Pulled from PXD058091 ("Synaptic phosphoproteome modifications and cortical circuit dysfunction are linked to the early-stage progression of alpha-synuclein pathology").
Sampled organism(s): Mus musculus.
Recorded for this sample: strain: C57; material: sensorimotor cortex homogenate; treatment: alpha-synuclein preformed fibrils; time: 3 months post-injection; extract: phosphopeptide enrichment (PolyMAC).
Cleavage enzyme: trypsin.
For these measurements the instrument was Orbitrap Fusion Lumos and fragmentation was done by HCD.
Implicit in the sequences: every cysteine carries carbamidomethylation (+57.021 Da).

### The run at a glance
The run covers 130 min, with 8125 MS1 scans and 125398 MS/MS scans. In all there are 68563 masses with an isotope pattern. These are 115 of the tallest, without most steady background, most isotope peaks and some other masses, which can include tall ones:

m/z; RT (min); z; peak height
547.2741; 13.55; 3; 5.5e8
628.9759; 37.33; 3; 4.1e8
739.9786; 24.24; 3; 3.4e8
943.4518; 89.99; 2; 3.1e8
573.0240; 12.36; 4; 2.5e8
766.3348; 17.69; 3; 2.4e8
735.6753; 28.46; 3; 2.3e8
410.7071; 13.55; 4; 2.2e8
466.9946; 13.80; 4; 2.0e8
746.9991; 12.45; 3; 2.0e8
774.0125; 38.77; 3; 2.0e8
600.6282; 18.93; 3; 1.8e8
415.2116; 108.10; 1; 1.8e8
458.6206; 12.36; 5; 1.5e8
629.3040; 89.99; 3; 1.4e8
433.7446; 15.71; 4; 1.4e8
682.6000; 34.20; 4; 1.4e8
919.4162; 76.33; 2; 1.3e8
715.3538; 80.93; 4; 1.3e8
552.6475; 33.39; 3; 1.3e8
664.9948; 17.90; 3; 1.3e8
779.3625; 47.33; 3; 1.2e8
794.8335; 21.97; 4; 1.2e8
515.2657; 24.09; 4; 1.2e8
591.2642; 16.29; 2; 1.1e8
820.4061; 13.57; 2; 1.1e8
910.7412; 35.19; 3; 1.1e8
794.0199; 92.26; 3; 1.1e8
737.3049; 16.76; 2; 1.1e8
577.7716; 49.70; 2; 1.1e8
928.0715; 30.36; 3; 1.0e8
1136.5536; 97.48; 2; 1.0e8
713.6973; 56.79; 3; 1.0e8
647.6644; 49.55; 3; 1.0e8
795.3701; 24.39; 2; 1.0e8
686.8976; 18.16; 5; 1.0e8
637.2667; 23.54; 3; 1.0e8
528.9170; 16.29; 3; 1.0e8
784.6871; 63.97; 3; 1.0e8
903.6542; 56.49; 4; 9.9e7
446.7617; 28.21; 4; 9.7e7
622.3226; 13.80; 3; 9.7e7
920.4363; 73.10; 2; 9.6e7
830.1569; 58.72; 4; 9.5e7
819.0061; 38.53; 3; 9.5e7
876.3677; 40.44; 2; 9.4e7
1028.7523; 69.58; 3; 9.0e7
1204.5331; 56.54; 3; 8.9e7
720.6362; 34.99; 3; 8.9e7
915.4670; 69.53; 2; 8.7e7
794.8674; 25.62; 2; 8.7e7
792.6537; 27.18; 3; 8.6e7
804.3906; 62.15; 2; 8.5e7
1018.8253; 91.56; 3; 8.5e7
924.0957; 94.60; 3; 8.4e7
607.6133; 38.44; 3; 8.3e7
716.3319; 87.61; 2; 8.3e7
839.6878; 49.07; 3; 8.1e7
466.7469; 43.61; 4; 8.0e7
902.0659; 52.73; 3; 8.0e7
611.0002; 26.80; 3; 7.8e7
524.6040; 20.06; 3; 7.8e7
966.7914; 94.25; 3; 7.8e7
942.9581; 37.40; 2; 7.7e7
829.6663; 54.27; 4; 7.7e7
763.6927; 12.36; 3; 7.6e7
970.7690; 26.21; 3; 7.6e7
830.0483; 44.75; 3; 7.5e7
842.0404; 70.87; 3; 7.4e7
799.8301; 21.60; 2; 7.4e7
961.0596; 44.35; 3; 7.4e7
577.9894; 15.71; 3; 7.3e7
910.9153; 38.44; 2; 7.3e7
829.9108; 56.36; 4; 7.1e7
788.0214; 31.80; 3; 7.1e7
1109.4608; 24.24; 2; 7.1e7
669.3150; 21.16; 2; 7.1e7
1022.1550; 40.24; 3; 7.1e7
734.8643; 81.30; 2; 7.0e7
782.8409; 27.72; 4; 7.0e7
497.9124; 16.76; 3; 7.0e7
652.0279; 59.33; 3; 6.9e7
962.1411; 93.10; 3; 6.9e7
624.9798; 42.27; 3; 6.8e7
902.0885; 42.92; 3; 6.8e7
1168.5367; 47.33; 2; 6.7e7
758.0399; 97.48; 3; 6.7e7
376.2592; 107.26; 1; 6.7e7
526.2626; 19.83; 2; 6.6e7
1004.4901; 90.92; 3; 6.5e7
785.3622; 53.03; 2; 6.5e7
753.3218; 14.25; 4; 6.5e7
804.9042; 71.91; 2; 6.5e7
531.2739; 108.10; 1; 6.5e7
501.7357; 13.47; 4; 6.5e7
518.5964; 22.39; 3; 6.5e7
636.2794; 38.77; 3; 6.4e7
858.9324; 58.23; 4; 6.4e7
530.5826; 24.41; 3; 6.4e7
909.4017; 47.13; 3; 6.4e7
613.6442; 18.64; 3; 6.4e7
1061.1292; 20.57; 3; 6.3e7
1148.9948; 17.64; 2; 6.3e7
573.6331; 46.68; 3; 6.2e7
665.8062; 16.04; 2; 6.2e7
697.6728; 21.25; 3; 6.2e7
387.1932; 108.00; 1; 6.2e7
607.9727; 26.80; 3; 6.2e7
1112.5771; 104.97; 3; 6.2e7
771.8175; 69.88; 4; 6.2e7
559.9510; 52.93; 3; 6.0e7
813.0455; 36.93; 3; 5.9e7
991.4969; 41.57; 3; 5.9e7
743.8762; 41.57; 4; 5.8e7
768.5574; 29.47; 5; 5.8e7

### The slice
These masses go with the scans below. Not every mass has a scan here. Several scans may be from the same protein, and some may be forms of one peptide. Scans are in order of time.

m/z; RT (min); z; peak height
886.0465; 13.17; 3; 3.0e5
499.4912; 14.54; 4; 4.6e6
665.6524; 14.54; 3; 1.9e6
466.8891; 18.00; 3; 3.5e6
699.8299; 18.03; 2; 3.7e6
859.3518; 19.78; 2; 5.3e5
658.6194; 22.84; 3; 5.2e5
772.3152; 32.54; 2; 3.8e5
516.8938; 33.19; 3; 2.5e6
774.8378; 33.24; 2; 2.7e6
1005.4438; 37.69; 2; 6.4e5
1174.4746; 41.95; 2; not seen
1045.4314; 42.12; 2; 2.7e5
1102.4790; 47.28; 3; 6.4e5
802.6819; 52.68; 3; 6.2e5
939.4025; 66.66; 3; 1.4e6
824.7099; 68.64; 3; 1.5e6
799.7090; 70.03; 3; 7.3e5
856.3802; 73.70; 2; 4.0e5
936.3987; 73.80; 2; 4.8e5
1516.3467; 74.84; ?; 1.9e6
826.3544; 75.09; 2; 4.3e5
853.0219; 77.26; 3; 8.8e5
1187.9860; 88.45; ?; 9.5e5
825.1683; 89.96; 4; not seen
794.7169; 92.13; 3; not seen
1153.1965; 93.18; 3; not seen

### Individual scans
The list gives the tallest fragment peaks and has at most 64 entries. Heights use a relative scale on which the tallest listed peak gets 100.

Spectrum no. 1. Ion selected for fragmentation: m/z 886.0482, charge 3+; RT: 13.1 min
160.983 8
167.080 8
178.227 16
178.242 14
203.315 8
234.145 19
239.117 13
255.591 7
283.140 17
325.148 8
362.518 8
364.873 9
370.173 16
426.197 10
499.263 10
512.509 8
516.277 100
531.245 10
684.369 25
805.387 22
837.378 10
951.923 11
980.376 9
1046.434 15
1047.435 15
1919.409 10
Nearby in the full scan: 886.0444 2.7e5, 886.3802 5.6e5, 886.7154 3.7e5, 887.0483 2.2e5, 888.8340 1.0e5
Top hit: TDGKEEEEQPSTSATQSS(ph)PAPGQSK - outside chance, 35%; else TDGKEEEEQPSTSATQS(ph)SPAPGQSK - outside chance, 10%; else TDGKEEEEQPSTS(ph)ATQSSPAPGQSK - outside chance, 5%
Protein: Histone acetyltransferase p300 (Ep300, B2RWS6), if the peptide is right
Interpreted peaks, taking the likeliest candidate: 516.277 y5, 684.369 y7, 234.145 y2, 283.140 internal-PGQ, 370.173 internal-PGQS, 1047.435 b9 isotope, 1046.434 b9, 531.245 b5

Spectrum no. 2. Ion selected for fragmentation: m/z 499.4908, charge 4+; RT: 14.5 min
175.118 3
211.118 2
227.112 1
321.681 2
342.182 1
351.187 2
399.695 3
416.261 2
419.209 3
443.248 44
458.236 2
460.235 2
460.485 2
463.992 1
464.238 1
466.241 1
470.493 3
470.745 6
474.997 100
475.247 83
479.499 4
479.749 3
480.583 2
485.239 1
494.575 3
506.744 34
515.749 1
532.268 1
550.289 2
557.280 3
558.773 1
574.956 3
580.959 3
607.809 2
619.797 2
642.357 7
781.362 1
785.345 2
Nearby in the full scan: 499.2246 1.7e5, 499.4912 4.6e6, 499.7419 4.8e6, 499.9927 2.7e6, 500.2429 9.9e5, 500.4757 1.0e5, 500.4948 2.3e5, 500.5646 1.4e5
Top hit: ARTES(ph)RDVDSRPEIQR - favoured, 80%; else ART(ph)ESRDVDSRPEIQR - outside chance, 5%
Protein: CKLF-like MARVEL transmembrane domain-containing protein 4 (Cmtm4, Q8CJ61)
Interpreted peaks, taking the likeliest candidate: 474.997 prec-H3PO4++++, 475.247 prec-H3PO4++++ isotope, 443.248 y7++, 506.744 b9-H3PO4++, 642.357 y5, 399.695 b7-H3PO4++, 175.118 y1, 607.809 y10++, 550.289 y9++, 416.261 y3, 458.236 b4, 321.681 y5++, 211.118 b2-NH3, 342.182 b6-H3PO4++

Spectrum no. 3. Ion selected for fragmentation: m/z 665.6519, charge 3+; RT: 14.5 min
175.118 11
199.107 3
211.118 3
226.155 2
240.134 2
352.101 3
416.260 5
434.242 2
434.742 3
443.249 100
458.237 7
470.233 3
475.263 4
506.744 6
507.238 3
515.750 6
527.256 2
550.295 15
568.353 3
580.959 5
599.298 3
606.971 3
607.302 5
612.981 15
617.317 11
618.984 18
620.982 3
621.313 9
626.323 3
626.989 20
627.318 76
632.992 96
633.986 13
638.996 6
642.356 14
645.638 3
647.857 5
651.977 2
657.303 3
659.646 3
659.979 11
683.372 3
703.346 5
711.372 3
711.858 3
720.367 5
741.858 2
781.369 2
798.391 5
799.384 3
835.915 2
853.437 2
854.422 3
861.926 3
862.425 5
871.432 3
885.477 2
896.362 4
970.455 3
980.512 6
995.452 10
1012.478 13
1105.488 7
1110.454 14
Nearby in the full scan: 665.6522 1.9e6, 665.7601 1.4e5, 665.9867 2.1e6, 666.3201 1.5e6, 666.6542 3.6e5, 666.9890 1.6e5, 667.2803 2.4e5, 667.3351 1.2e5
Top hit: ARTES(ph)RDVDSRPEIQR - probable, 90%
Protein: CKLF-like MARVEL transmembrane domain-containing protein 4 (Cmtm4, Q8CJ61)
Interpreted peaks: 443.249 y7++, 632.992 prec-H3PO4+++, 550.295 y9++, 1110.454 b9, 642.356 y5, 1012.478 b9-H3PO4, 175.118 y1, 659.979 prec-NH3+++, 458.237 b4, 506.744 b9-H3PO4++, 416.260 y3, 862.425 b15-H3PO4++ isotope, 720.367 y12-H3PO4++, 896.362 b7, 211.118 b2-NH3, 599.298 y10-NH3++, 434.742 y7-H2O++ isotope, 659.646 prec-H2O+++, 861.926 b15-H3PO4++, 470.233 internal-SRPE, 434.242 y7-H2O++, 527.256 b5-H3PO4

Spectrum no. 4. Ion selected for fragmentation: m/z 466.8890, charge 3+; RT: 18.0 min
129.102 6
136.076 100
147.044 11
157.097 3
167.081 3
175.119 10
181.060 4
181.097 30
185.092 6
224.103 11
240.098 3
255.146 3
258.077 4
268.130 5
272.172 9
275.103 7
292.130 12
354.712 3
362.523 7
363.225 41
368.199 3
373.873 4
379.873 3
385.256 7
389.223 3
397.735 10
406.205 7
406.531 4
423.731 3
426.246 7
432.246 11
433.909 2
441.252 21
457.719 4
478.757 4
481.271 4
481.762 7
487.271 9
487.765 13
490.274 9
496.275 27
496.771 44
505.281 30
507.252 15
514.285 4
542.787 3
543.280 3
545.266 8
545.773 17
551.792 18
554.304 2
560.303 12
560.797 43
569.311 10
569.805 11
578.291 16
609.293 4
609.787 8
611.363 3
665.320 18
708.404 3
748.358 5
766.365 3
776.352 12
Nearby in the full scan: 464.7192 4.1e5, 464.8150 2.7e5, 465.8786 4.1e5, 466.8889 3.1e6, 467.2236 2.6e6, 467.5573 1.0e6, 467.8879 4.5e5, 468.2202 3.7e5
Top hit: YQQSS(ph)PSRLPR - probable, 95%
Protein: RIKEN cDNA D430041D05 gene (D430041D05Rik, A0A2R8VKG2)
Interpreted peaks: 136.076 immonium Y, 363.225 y6++, 505.281 y9-H3PO4++, 441.252 y8-H3PO4++, 292.130 b2, 175.119 y1, 397.735 y7-H3PO4++, 569.311 y10-H3PO4++, 272.172 y2, 545.266 y9-H2O++, 609.787 y10-NH3++, 385.256 y3, 275.103 b2-NH3, 609.293 y10-H2O++, 354.712 y6-NH3++, 255.146 y2-NH3, 611.363 y5-NH3

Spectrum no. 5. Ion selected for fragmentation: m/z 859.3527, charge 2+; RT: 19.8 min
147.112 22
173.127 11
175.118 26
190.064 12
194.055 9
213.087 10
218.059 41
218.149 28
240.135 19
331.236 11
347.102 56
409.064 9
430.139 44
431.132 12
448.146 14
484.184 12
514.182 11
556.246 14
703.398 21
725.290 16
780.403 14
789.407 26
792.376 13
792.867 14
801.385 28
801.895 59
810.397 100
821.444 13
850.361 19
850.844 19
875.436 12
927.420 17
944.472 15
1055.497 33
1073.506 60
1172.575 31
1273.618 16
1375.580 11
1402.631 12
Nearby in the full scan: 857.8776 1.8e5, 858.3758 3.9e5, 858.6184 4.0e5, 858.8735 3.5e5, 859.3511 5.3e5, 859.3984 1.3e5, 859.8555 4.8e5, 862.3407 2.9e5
Top hit: CGETVES(ph)GDEKDLAK - secure, 99%
Protein: Lariat debranching enzyme (Dbr1, Q923B1)
Interpreted peaks: 1073.506 y10-H3PO4, 347.102 b3, 430.139 b4-H2O, 218.059 b2, 1172.575 y11-H3PO4, 801.385 y7-NH3, 218.149 y2, 147.112 y1, 703.398 y6, 850.844 prec-NH3++, 1273.618 y12-H3PO4, 944.472 y9-H3PO4, 448.146 b4, 875.436 y8, 190.064 a2, 331.236 y3

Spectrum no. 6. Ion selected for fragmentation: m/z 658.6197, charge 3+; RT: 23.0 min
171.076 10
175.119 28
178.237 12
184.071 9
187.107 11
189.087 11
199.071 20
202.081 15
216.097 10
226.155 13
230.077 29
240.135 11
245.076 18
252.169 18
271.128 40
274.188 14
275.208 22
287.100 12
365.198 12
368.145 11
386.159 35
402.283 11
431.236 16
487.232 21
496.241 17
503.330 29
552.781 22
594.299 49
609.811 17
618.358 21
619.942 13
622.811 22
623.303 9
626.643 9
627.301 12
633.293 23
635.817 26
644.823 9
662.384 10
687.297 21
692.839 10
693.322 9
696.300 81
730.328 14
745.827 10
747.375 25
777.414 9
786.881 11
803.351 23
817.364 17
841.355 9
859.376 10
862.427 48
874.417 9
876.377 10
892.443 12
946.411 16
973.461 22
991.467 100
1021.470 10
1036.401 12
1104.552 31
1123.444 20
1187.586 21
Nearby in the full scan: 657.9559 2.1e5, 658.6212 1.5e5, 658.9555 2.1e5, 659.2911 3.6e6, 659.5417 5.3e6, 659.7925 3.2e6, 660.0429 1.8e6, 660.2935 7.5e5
Top hit: QSS(ph)KNLLSCENSDQGAR - probable, 85%
Protein: Glutamate decarboxylase 1 (Gad1, P48318)
Interpreted peaks: 175.119 y1, 633.293 y6, 1123.444 y10, 199.071 b2-NH3, 431.236 y4, 1036.401 y9, 216.097 b2, 876.377 y8

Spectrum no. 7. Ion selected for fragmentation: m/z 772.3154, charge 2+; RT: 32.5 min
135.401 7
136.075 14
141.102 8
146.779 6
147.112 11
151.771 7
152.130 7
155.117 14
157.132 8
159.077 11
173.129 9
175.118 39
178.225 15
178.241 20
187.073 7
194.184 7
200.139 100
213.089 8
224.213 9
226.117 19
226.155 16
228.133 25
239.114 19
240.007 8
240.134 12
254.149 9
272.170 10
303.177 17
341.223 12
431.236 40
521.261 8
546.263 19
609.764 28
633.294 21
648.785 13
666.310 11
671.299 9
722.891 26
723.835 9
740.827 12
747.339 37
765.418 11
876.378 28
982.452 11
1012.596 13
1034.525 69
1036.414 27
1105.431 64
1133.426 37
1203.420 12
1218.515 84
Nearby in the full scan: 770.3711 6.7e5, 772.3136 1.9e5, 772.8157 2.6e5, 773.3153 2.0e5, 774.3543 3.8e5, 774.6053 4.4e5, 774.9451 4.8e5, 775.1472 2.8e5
Compared with scan 6, the neutral mass is about 430.22 Da lighter. Recurring here: scan 6's y1, y4, y6, y8 and y9.
Top hit: NLLS(ph)CENSDQGAR - secure, 99%
Protein: Glutamate decarboxylase 1 (Gad1, P48318)
Interpreted peaks: 200.139 a2, 1218.515 y11-H3PO4, 1105.431 y10-H3PO4, 431.236 y4, 175.118 y1, 747.339 y7, 876.378 y8, 609.764 y11-H3PO4++, 1036.414 y9, 228.133 b2, 633.294 y6, 546.263 y5, 303.177 y3, 341.223 b3, 1203.420 y10, 666.310 y12-H3PO4++

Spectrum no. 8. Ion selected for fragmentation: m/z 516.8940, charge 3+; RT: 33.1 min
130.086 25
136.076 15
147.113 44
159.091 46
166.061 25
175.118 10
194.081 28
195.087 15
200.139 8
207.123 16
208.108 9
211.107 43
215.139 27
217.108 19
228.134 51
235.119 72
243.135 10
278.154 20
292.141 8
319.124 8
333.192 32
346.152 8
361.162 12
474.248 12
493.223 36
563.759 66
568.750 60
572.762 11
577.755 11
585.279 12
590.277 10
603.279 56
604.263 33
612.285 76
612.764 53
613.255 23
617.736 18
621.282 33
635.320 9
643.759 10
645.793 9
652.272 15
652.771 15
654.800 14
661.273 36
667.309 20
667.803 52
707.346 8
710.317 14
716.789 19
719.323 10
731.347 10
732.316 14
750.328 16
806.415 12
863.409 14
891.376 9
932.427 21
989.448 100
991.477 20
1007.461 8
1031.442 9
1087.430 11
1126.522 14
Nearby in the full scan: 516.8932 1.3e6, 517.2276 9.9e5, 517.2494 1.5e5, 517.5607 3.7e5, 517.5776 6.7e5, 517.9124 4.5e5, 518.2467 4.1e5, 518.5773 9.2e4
Top hit: VQPHGS(ph)LEQCWK - secure, 99%
Protein: Histamine H3 receptor (Hrh3, P58406)
Interpreted peaks: 989.448 y8-H3PO4, 612.285 y10-H3PO4++, 235.119 internal-PH, 563.759 y9-H3PO4++, 228.134 b2, 159.091 immonium W, 147.113 y1, 211.107 b2-NH3, 493.223 y3, 661.273 y10++, 621.282 y4, 333.192 y2, 215.139 internal-LE-CO, 130.086 y1-NH3, 932.427 y7-H3PO4, 716.789 y11-NH3++, 750.328 y5, 207.123 internal-PH-CO, 652.771 y10-H2O++ isotope, 195.087 internal-HG, 652.272 y10-H2O++, 863.409 y6, 732.316 y5-H2O, 1087.430 y8, 243.135 internal-LE, 292.141 internal-PHG, 200.139 a2

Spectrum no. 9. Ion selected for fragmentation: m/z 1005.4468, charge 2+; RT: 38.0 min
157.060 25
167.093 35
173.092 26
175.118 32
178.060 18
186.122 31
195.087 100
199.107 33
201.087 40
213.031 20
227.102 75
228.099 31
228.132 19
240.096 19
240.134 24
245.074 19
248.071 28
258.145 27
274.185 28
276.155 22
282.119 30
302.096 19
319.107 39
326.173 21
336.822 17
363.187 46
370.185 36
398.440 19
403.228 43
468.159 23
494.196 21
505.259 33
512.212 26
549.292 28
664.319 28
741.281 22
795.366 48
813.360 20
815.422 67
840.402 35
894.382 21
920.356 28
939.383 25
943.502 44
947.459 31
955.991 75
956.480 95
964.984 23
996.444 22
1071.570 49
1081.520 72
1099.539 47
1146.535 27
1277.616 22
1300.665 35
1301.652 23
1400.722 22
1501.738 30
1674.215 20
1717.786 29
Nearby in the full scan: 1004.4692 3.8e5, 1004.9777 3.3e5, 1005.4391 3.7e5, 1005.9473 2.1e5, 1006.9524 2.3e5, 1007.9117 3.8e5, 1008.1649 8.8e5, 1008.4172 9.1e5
Top hit: GHSETSTLSS(ph)QPSIDEVR - uncertain, 60%; else GHSETSTLS(ph)SQPSIDEVR - outside chance, 35%
Protein: RIKEN cDNA D430041D05 gene (D430041D05Rik, A0A2R8VKG2)
Interpreted peaks, taking the likeliest candidate: 195.087 b2, 815.422 y7, 795.366 b8-H2O, 1099.539 y10-H3PO4, 403.228 y3, 167.093 a2, 175.118 y1, 1501.738 y14-H3PO4, 282.119 b3, 274.185 y2, 512.212 b5, 996.444 prec-H2O++, 494.196 b5-H2O

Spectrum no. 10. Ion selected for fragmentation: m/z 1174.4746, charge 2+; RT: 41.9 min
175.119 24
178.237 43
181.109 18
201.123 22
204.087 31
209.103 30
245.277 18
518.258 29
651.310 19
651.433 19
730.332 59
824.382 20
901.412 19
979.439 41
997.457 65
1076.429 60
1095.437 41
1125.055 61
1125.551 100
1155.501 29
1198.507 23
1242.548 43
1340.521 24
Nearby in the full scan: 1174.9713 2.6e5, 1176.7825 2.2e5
Top hit: SLSNS(ph)NPDISGTPTS(ph)PDDEVR - uncertain, 50%; else SLS(ph)NSNPDISGTPTS(ph)PDDEVR - outside chance, 25%
Protein: Dedicator of cytokinesis protein 7 (Dock7, Q8R1A4), if the peptide is right
Interpreted peaks, taking the likeliest candidate: 997.457 b10-H3PO4, 730.332 y6, 1242.548 y12-H3PO4, 1095.437 b10, 518.258 y4, 1340.521 y12, 175.119 y1, 201.123 b2

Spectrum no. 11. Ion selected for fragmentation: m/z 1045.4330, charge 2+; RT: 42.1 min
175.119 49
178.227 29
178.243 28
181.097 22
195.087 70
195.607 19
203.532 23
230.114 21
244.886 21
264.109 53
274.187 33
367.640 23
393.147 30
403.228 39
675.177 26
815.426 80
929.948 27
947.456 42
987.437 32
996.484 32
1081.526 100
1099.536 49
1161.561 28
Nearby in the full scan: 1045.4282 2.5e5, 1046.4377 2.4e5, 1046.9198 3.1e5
Top hit: GHS(ph)ETSTLSS(ph)QPSIDEVR - outside chance, 25%; else GHS(ph)ETSTLS(ph)SQPSIDEVR - outside chance, 15%; else GHSETS(ph)TLSS(ph)QPSIDEVR - outside chance, 15%; else GHSETS(ph)TLS(ph)SQPSIDEVR - outside chance, 10%
Protein: RIKEN cDNA D430041D05 gene (D430041D05Rik, A0A2R8VKG2), if the peptide is right
Interpreted peaks, taking the likeliest candidate: 815.426 y7, 195.087 b2, 264.109 b3-H3PO4, 1099.536 y10-H3PO4, 175.119 y1, 403.228 y3, 274.187 y2, 393.147 b4-H3PO4

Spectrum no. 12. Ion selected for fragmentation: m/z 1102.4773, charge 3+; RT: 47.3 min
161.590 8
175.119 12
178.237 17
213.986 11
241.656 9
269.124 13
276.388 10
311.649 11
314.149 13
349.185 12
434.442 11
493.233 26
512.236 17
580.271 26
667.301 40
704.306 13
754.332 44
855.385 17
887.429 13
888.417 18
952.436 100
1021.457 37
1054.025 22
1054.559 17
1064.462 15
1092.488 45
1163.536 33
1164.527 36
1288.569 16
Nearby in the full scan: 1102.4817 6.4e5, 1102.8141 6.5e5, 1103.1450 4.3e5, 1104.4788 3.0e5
Top hit: YGVGEAGPGVETGEAGLGGGSGGGAAAS(ph)PTSSSGSSSR - probable, 90%
Protein: Histamine H3 receptor (Hrh3, P58406)
Interpreted peaks: 952.436 y10, 1092.488 y12-H3PO4, 754.332 y8, 667.301 y7, 1021.457 y11-H3PO4, 1163.536 y13-H3PO4, 493.233 y5, 580.271 y6, 855.385 y9, 887.429 b10, 175.119 y1, 349.185 y3

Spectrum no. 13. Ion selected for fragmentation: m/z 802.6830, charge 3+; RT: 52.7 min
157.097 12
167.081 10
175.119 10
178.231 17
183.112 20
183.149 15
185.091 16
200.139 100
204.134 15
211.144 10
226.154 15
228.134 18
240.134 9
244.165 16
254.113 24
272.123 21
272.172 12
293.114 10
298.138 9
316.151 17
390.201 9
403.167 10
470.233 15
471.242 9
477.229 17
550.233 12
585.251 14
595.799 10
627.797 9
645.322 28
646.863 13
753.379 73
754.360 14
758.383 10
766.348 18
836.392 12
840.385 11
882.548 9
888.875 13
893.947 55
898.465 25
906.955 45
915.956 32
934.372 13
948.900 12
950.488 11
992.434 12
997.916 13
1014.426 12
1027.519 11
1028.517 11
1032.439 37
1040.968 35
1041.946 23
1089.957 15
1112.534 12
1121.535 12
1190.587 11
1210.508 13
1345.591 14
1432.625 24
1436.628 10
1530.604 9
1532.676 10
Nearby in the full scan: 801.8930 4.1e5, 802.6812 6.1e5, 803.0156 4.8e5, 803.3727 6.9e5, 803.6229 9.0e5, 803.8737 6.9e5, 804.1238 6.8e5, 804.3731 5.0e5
Top hit: NLPSSMFVSSDDASRS(ph)PASGEGK - favoured, 80%; else NLPSSMFVSSDDAS(ph)RSPASGEGK - outside chance, 15%
Protein: Lariat debranching enzyme (Dbr1, Q923B1)
Interpreted peaks, taking the likeliest candidate: 200.139 a2, 1032.439 y20-H2O++, 1040.968 y21-H3PO4++, 645.322 y7, 254.113 internal-PSS-H2O, 1432.625 y15-H3PO4, 272.123 internal-PSS, 766.348 y16-H3PO4++, 228.134 b2, 316.151 y3-NH3, 477.229 y5, 1089.957 y21++, 204.134 y2, 1345.591 y14-H3PO4, 997.916 y19++, 888.875 y17++, 992.434 y20-H3PO4++, 550.233 internal-PSSMF, 1028.517 y11-H3PO4, 403.167 internal-PSSM, 390.201 y4, 1530.604 y15

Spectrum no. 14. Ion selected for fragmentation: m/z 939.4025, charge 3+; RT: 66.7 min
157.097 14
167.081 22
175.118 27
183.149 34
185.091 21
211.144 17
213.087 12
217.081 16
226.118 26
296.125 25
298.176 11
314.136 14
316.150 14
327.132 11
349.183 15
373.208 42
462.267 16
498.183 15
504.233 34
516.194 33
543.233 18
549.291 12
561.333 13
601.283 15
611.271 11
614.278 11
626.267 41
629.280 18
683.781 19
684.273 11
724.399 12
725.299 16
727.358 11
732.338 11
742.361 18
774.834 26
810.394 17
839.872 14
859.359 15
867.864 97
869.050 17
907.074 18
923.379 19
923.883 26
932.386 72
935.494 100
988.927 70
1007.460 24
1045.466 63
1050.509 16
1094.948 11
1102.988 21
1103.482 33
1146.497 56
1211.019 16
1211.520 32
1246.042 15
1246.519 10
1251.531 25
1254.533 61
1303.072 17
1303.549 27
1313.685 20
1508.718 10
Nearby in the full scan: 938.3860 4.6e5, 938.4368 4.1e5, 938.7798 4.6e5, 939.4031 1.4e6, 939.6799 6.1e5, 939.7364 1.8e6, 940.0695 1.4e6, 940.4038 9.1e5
Top hit: LPSESDLLEGEVT(ph)DEDEEAEMSRR - secure, 99%
Protein: Inactive phospholipase C-like protein 1 (Plcl1, Q3USB7)
Interpreted peaks: 867.864 y15-H3PO4++, 932.386 y16-H3PO4++, 988.927 y17-H3PO4++, 1045.466 y18-H3PO4++, 1254.533 y22-H3PO4++, 1146.497 y20-H3PO4++, 626.267 y10++, 183.149 a2, 504.233 y8++, 516.194 internal-PSESD, 1103.482 y19-H3PO4++ isotope, 1211.520 y21-H3PO4++ isotope, 175.118 y1, 774.834 y13-H3PO4++, 296.125 internal-PSE-H2O, 1251.531 y10, 1007.460 y8, 167.081 internal-PS-H2O, 185.091 internal-PS, 1102.988 y19-H3PO4++, 683.781 y11++, 742.361 b7, 629.280 b6, 211.144 b2, 1303.072 y23-H3PO4++, 217.081 internal-SE, 725.299 y12-H3PO4++, 1211.019 y21-H3PO4++, 601.283 a6, 314.136 internal-PSE, 157.097 internal-PS-CO, 316.150 internal-SDL, 549.291 y4, 732.338 y6-NH3, 611.271 b6-H2O, 298.176 b3
Probably co-isolated: HGGYQPSDEHKTDLNPDNLQGGDDLDPNYVLSSR, 4+, precursor 939.19. Ions: 349.183 y3, 462.267 y4, 543.233 b5, 561.333 y5, 724.399 y6, 935.494 y8

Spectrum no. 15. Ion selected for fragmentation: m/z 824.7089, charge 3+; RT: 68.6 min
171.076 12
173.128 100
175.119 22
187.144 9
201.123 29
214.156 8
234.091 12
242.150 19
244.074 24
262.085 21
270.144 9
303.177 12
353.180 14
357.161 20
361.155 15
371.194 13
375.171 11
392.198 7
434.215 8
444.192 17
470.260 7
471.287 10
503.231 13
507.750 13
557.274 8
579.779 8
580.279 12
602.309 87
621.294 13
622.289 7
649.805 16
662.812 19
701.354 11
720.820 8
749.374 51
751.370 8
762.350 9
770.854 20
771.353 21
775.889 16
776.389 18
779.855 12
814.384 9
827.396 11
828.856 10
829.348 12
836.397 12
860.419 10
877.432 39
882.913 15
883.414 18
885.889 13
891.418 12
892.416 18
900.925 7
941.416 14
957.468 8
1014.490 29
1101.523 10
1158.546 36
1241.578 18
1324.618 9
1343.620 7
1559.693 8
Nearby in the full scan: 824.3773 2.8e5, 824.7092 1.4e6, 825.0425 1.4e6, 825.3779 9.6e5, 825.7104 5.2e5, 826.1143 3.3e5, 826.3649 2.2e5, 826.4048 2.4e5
Top hit: SICTLQITDTT(ph)GSHQFPAMQR - probable, 90%; else SICTLQIT(ph)DTTGSHQFPAMQR - outside chance, 5%
Protein: GTP-binding protein Di-Ras2 (Diras2, Q5PR73)
Interpreted peaks, taking the likeliest candidate: 173.128 a2, 602.309 y5, 749.374 y6, 877.432 y7, 1158.546 y10, 1014.490 y8, 201.123 b2, 244.074 internal-CT-H2O, 175.119 y1, 262.085 internal-CT, 357.161 internal-ICT-H2O, 242.150 internal-LQ, 1241.578 y11-H3PO4, 444.192 b4-H2O, 361.155 b3, 503.231 internal-CTLQ, 507.750 y8++, 621.294 y11-H3PO4++, 234.091 internal-CT-CO, 779.855 y14-H3PO4++, 303.177 y2, 580.279 y10++ isotope, 836.397 y15-H3PO4++, 375.171 internal-ICT, 1101.523 y9, 434.215 y3, 579.779 y10++, 214.156 internal-LQ-CO, 557.274 b5-H2O

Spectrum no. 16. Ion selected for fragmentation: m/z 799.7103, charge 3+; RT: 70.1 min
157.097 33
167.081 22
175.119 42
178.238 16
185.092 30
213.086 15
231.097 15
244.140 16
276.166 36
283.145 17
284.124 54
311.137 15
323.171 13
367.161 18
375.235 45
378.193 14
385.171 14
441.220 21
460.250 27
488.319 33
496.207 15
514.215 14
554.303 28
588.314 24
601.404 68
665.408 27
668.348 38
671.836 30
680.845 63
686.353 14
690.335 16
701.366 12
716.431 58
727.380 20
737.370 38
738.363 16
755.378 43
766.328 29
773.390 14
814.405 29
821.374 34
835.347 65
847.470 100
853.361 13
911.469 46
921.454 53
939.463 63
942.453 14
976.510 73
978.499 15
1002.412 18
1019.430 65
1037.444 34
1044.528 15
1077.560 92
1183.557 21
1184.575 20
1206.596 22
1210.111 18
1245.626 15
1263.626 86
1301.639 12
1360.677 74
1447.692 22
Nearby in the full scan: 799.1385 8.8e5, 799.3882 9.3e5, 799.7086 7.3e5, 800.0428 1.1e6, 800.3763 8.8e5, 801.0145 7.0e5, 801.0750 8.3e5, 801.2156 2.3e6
Top hit: SRQS(ph)LNSPSPGETEMDLLVTR - probable, 90%; else S(ph)RQSLNSPSPGETEMDLLVTR - outside chance, 5%
Protein: RIKEN cDNA D430041D05 gene (D430041D05Rik, A0A2R8VKG2)
Interpreted peaks, taking the likeliest candidate: 847.470 y7, 1077.560 y9, 1263.626 y11, 1360.677 y12, 976.510 y8, 601.404 y5, 835.347 b7-H2O, 1019.430 b9-H2O, 939.463 b9-H3PO4, 680.845 y12++, 716.431 y6, 284.124 internal-PGE, 921.454 y17-NH3++, 375.235 y3, 755.378 b7-H3PO4, 175.119 y1, 668.348 b6-H3PO4, 276.166 y2, 1037.444 b9, 488.319 y4, 157.097 internal-SP-CO, 671.836 y12-H2O++, 185.092 internal-SP, 766.328 b6, 554.303 b5-H3PO4, 1447.692 y13, 167.081 internal-SP-H2O, 1206.596 y10, 441.220 b4-H3PO4, 244.140 b2, 213.086 internal-ET-H2O, 231.097 internal-ET, 1245.626 y11-H2O, 385.171 internal-PGET, 514.215 internal-PGETE, 378.193 b7-H3PO4++, 853.361 b7

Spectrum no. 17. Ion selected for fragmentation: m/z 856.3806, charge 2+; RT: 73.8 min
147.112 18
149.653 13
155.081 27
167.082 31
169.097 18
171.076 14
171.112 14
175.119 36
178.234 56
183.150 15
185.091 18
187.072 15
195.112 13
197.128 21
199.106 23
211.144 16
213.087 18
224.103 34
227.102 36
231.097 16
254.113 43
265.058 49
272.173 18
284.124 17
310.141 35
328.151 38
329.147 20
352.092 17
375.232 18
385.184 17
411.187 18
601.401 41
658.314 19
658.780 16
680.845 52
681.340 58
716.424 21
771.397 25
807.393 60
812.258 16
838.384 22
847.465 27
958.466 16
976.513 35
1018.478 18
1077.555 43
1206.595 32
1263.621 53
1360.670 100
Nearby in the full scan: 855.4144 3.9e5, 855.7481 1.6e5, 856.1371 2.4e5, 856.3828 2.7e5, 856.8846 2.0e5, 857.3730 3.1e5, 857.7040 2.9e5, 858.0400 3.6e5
Against scan 16, this peptide measures about 685.36 Da lighter. The peaks in common include scan 16's y6, y7, y8, y9, y10, y11, y12 and y12++.
Top hit: S(ph)PSPGETEMDLLVTR - favoured, 70%; else SPS(ph)PGETEMDLLVTR - outside chance, 30%
Protein: RIKEN cDNA D430041D05 gene (D430041D05Rik, A0A2R8VKG2)
Interpreted peaks, taking the likeliest candidate: 1360.670 y12, 807.393 prec-H3PO4++, 681.340 y12++ isotope, 1263.621 y11, 680.845 y12++, 265.058 b2, 1077.555 y9, 254.113 b3-H3PO4, 601.401 y5, 175.119 y1, 976.513 y8, 1206.595 y10, 167.082 b2-H3PO4, 847.465 y7, 155.081 internal-PG, 716.424 y6, 375.232 y3, 213.087 internal-ET-H2O, 185.091 internal-PS, 352.092 b3, 284.124 internal-PGE, 231.097 internal-ET, 187.072 internal-GE

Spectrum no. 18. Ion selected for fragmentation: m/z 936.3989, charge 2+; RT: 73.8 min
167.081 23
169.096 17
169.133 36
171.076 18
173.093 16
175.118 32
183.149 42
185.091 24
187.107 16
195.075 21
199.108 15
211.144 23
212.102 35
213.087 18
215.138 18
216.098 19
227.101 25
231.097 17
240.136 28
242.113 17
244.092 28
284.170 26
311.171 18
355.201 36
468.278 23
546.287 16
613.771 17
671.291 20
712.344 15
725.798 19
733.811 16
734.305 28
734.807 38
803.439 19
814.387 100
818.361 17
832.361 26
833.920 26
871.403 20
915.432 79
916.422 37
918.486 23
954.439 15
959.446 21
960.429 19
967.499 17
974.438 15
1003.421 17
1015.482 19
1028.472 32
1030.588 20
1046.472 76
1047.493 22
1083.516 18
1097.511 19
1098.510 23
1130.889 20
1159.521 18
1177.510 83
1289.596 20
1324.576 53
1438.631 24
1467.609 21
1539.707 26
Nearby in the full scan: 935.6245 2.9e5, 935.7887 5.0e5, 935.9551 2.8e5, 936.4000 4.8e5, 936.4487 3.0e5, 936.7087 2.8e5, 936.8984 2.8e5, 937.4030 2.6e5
Top hit: TACTNFMMTPY(ph)VVTR - secure, 99%
Protein: Mitogen-activated protein kinase 9 (Mapk9, Q9WTU6)
Interpreted peaks: 814.387 y6, 1177.510 y9, 915.432 y7, 1046.472 y8, 1324.576 y10, 1028.472 y8-H2O, 175.118 y1, 1438.631 y11, 173.093 b2

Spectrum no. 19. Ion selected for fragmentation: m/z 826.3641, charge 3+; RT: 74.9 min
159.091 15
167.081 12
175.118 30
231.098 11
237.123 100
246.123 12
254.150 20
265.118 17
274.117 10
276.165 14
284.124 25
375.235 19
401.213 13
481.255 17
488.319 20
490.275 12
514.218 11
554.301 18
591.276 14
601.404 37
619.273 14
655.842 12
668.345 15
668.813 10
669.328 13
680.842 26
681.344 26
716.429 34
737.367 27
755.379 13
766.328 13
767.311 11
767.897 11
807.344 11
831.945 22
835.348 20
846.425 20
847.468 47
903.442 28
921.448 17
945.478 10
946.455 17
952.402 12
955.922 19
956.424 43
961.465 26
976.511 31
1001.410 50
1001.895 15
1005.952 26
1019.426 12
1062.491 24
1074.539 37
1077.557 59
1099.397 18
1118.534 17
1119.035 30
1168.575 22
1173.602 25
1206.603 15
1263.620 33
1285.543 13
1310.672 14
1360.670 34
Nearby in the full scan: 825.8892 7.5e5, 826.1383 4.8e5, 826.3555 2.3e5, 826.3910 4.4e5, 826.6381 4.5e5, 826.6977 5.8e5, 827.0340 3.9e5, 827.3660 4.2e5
Top hit: SRQS(ph)LNS(ph)PSPGETEMDLLVTR - outside chance, 30%; else SRQS(ph)LNSPS(ph)PGETEMDLLVTR - outside chance, 30%; else S(ph)RQSLNSPS(ph)PGETEMDLLVTR - outside chance, 20%; else S(ph)RQSLNS(ph)PSPGETEMDLLVTR - outside chance, 20%
Protein: RIKEN cDNA D430041D05 gene (D430041D05Rik, A0A2R8VKG2)
Interpreted peaks, taking the likeliest candidate: 1077.557 y9, 847.468 y7, 601.404 y5, 1360.670 y12, 716.429 y6, 1263.620 y11, 976.511 y8, 175.118 y1, 681.344 y12++ isotope, 680.842 y12++, 284.124 internal-PGE, 835.348 b7-H3PO4, 488.319 y4, 375.235 y3, 1099.397 b9-H2O, 554.301 b5-H3PO4, 668.345 b6-H3PO4, 1206.603 y10, 276.165 y2, 766.328 b6, 1019.426 b9-H3PO4

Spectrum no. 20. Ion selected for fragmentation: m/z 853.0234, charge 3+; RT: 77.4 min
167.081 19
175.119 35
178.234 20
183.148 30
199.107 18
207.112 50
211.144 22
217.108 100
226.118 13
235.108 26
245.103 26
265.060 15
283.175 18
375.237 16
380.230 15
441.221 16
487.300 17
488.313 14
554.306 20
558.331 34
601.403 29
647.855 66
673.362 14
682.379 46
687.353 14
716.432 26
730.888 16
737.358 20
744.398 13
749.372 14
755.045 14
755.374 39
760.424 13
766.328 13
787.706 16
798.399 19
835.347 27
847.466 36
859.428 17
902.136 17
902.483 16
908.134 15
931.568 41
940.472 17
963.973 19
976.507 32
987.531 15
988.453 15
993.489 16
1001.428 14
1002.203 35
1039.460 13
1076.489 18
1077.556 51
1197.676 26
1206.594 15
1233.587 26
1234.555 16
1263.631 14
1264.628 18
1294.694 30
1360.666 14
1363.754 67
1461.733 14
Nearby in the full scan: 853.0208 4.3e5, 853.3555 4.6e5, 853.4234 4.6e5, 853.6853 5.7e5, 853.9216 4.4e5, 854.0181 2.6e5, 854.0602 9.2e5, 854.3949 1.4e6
Relative to scan 16, this peptide measures about 159.94 Da heavier. The peaks in common include that scan's y5, y6, y7, y8, y9, y10, y11 and y12.
Top hit: SRQS(ph)LNS(ph)PS(ph)PGETEMDLLVTR - uncertain, 50%; else S(ph)RQSLNS(ph)PS(ph)PGETEMDLLVTR - uncertain, 45%
Protein: RIKEN cDNA D430041D05 gene (D430041D05Rik, A0A2R8VKG2)
Interpreted peaks, taking the likeliest candidate: 1077.556 y9, 847.466 y7, 175.119 y1, 976.507 y8, 601.403 y5, 835.347 b7-H3PO4, 716.432 y6, 554.306 b5-H3PO4, 1264.628 y11 isotope, 375.237 y3, 441.221 b4-H3PO4, 1206.594 y10, 1263.631 y11, 1001.428 y17-NH3++, 1360.666 y12, 488.313 y4, 766.328 b6

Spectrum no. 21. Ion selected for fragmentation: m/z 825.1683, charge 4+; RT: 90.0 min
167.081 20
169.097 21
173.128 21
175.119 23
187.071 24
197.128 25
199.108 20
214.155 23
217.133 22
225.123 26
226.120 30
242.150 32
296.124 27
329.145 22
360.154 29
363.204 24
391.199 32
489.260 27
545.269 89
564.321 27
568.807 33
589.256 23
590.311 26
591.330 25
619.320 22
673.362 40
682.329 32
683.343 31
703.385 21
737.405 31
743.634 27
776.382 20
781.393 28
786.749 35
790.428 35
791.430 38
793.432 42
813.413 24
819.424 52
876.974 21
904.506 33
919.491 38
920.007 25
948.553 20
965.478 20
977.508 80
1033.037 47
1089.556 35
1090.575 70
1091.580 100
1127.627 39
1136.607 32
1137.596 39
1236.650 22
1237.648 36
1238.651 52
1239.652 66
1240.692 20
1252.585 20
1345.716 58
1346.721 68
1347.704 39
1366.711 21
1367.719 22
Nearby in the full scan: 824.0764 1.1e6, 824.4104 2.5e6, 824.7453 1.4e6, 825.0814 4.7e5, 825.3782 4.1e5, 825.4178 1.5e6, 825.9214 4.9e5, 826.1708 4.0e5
Top hit: AAADPFDTS(ph)SGSVQLIAIKPSALPVVHPASDR - outside chance, 25%; else AAADPFDTSSGS(ph)VQLIAIKPSALPVVHPASDR - outside chance, 25%; else AAADPFDTSS(ph)GSVQLIAIKPSALPVVHPASDR - outside chance, 25%; else AAADPFDT(ph)SSGSVQLIAIKPSALPVVHPASDR - outside chance, 15%
Protein: RIKEN cDNA D430041D05 gene (D430041D05Rik, A0A2R8VKG2)
Interpreted peaks, taking the likeliest candidate: 545.269 y5, 977.508 y9, 1346.721 y13 isotope, 1345.716 y13, 673.362 y13++, 682.329 y6, 391.199 y7++, 737.405 y14++, 360.154 y3-NH3, 781.393 y7, 489.260 y9++, 175.119 y1, 329.145 b4

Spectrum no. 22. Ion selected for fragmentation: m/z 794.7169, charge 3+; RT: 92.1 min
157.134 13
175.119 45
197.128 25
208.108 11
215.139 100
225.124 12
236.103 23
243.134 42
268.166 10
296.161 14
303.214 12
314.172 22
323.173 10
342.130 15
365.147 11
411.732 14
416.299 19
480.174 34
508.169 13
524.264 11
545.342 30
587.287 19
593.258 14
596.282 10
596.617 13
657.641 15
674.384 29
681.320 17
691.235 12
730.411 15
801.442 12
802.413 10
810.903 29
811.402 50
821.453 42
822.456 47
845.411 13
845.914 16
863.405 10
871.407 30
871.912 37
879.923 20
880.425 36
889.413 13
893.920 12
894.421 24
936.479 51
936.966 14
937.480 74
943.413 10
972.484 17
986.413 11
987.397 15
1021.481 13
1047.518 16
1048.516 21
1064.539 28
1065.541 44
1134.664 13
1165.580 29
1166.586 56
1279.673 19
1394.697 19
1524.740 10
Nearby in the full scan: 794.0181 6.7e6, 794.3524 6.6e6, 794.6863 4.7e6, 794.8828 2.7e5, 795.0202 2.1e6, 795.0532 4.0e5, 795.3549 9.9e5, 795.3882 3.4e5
Top hit: ELAPVPPTNSFANWPHLS(ph)EVP - uncertain, 45%; else ELAPVPPTNS(ph)FANWPHLSEVP - outside chance, 20%; else ELAPVPPT(ph)NSFANWPHLSEVP - outside chance, 10%
Protein: RIKEN cDNA D430041D05 gene (D430041D05Rik, A0A2R8VKG2), if the peptide is right
Interpreted peaks, taking the likeliest candidate: 215.139 y2, 936.479 b17++, 243.134 b2, 197.128 y2-H2O, 314.172 b3, 296.161 b3-H2O, 225.124 b2-H2O, 1524.740 b14, 268.166 internal-APV

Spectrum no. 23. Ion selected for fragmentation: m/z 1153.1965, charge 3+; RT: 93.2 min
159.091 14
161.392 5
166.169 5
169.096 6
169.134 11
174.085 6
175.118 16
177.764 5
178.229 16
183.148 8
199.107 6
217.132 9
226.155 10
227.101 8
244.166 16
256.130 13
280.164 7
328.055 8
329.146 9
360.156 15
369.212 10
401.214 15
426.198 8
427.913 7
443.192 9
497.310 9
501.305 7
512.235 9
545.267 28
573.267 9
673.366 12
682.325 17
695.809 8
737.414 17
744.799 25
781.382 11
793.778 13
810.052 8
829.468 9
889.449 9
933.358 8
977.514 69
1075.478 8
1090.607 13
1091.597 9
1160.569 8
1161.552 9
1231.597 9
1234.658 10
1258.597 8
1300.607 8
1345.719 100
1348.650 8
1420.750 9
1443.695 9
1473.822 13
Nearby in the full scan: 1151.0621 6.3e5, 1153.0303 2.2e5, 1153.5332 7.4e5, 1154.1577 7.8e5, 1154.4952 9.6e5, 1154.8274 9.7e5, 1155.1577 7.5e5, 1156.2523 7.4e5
Top hit: AAADPFDTS(ph)S(ph)GS(ph)VQLIAIKPSALPVVHPASDR - outside chance, 30%; else AAADPFDT(ph)S(ph)SGS(ph)VQLIAIKPSALPVVHPASDR - outside chance, 20%; else AAADPFDT(ph)S(ph)S(ph)GSVQLIAIKPSALPVVHPASDR - outside chance, 20%; else AAADPFDT(ph)SS(ph)GS(ph)VQLIAIKPSALPVVHPASDR - outside chance, 15%
Protein: RIKEN cDNA D430041D05 gene (D430041D05Rik, A0A2R8VKG2)
Interpreted peaks, taking the likeliest candidate: 1345.719 y13, 977.514 y9, 545.267 y5, 682.325 y6, 737.414 y14++, 175.118 y1, 360.156 y3-NH3, 1473.822 y14, 256.130 internal-PSA, 1090.607 y10, 673.366 y13++, 781.382 y7, 226.155 internal-KP, 369.212 internal-PSAL, 573.267 b6, 329.146 b4, 829.468 y16++, 426.198 b5, 169.096 internal-PA

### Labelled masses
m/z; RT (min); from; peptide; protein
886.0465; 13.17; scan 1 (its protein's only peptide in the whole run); TDGKEEEEQPSTSATQSS(ph)PAPGQSK (only a guess); Ep300, if the peptide is right (rests on one peptide)
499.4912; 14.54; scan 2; ARTES(ph)RDVDSRPEIQR (site uncertain); Cmtm4
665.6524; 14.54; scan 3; ARTES(ph)RDVDSRPEIQR; Cmtm4
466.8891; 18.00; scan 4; YQQSS(ph)PSRLPR; RIKEN cDNA D430041D05 gene (A0A2R8VKG2)
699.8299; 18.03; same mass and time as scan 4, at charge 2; YQQSS(ph)PSRLPR; RIKEN cDNA D430041D05 gene (A0A2R8VKG2)
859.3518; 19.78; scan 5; CGETVES(ph)GDEKDLAK; Dbr1
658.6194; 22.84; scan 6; QSS(ph)KNLLSCENSDQGAR; Gad1
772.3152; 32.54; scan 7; NLLS(ph)CENSDQGAR; Gad1
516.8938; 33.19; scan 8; VQPHGS(ph)LEQCWK; Hrh3
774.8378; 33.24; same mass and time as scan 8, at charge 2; VQPHGS(ph)LEQCWK; Hrh3
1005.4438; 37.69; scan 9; GHSETSTLSS(ph)QPSIDEVR (site uncertain); RIKEN cDNA D430041D05 gene (A0A2R8VKG2)
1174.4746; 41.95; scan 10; SLSNS(ph)NPDISGTPTS(ph)PDDEVR (uncertain); Dock7, if the peptide is right
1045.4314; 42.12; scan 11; GHS(ph)ETSTLSS(ph)QPSIDEVR (only a guess); RIKEN cDNA D430041D05 gene (A0A2R8VKG2), if the peptide is right
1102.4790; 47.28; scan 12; YGVGEAGPGVETGEAGLGGGSGGGAAAS(ph)PTSSSGSSSR; Hrh3
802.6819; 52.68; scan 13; NLPSSMFVSSDDASRS(ph)PASGEGK (site uncertain); Dbr1
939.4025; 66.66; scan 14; LPSESDLLEGEVT(ph)DEDEEAEMSRR; Plcl1
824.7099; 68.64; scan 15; SICTLQITDTT(ph)GSHQFPAMQR (site uncertain); Diras2
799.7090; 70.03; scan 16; SRQS(ph)LNSPSPGETEMDLLVTR (site uncertain); RIKEN cDNA D430041D05 gene (A0A2R8VKG2)
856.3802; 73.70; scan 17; S(ph)PSPGETEMDLLVTR (site uncertain); RIKEN cDNA D430041D05 gene (A0A2R8VKG2)
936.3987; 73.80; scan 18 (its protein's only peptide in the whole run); TACTNFMMTPY(ph)VVTR; Mapk9 (rests on one peptide)
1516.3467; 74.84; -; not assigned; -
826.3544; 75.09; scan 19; SRQS(ph)LNS(ph)PSPGETEMDLLVTR (site uncertain); RIKEN cDNA D430041D05 gene (A0A2R8VKG2)
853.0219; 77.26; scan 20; SRQS(ph)LNS(ph)PS(ph)PGETEMDLLVTR (site uncertain); RIKEN cDNA D430041D05 gene (A0A2R8VKG2)
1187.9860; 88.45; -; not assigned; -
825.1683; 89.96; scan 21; AAADPFDTS(ph)SGSVQLIAIKPSALPVVHPASDR (site uncertain); RIKEN cDNA D430041D05 gene (A0A2R8VKG2)
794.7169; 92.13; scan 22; ELAPVPPTNSFANWPHLS(ph)EVP (only a guess); RIKEN cDNA D430041D05 gene (A0A2R8VKG2), if the peptide is right
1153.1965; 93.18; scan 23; AAADPFDTS(ph)S(ph)GS(ph)VQLIAIKPSALPVVHPASDR (site uncertain); RIKEN cDNA D430041D05 gene (A0A2R8VKG2)

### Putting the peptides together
- Scans 4, 9, 16, 17, 19, 20, 21 and 23: 5 peptides of RIKEN cDNA D430041D05 gene (D430041D05Rik, A0A2R8VKG2). These scans cover residues 1599-1630, 1723-1743, 1784-1801 and 2021-2031 of its 2099 residues. Scans 11 and 22 may belong here too.
- Scans 5 and 13: 2 peptides of Lariat debranching enzyme (Dbr1, Q923B1). These scans cover residues 476-513 of its 550 residues.
- Scans 6 and 7: 2 peptides of Glutamate decarboxylase 1 (Gad1, P48318). These scans cover residues 70-86 of its 593 residues.
- Scans 8 and 12: 2 peptides of Histamine H3 receptor (Hrh3, P58406). These scans cover residues 275-312 and 434-445 of its 445 residues.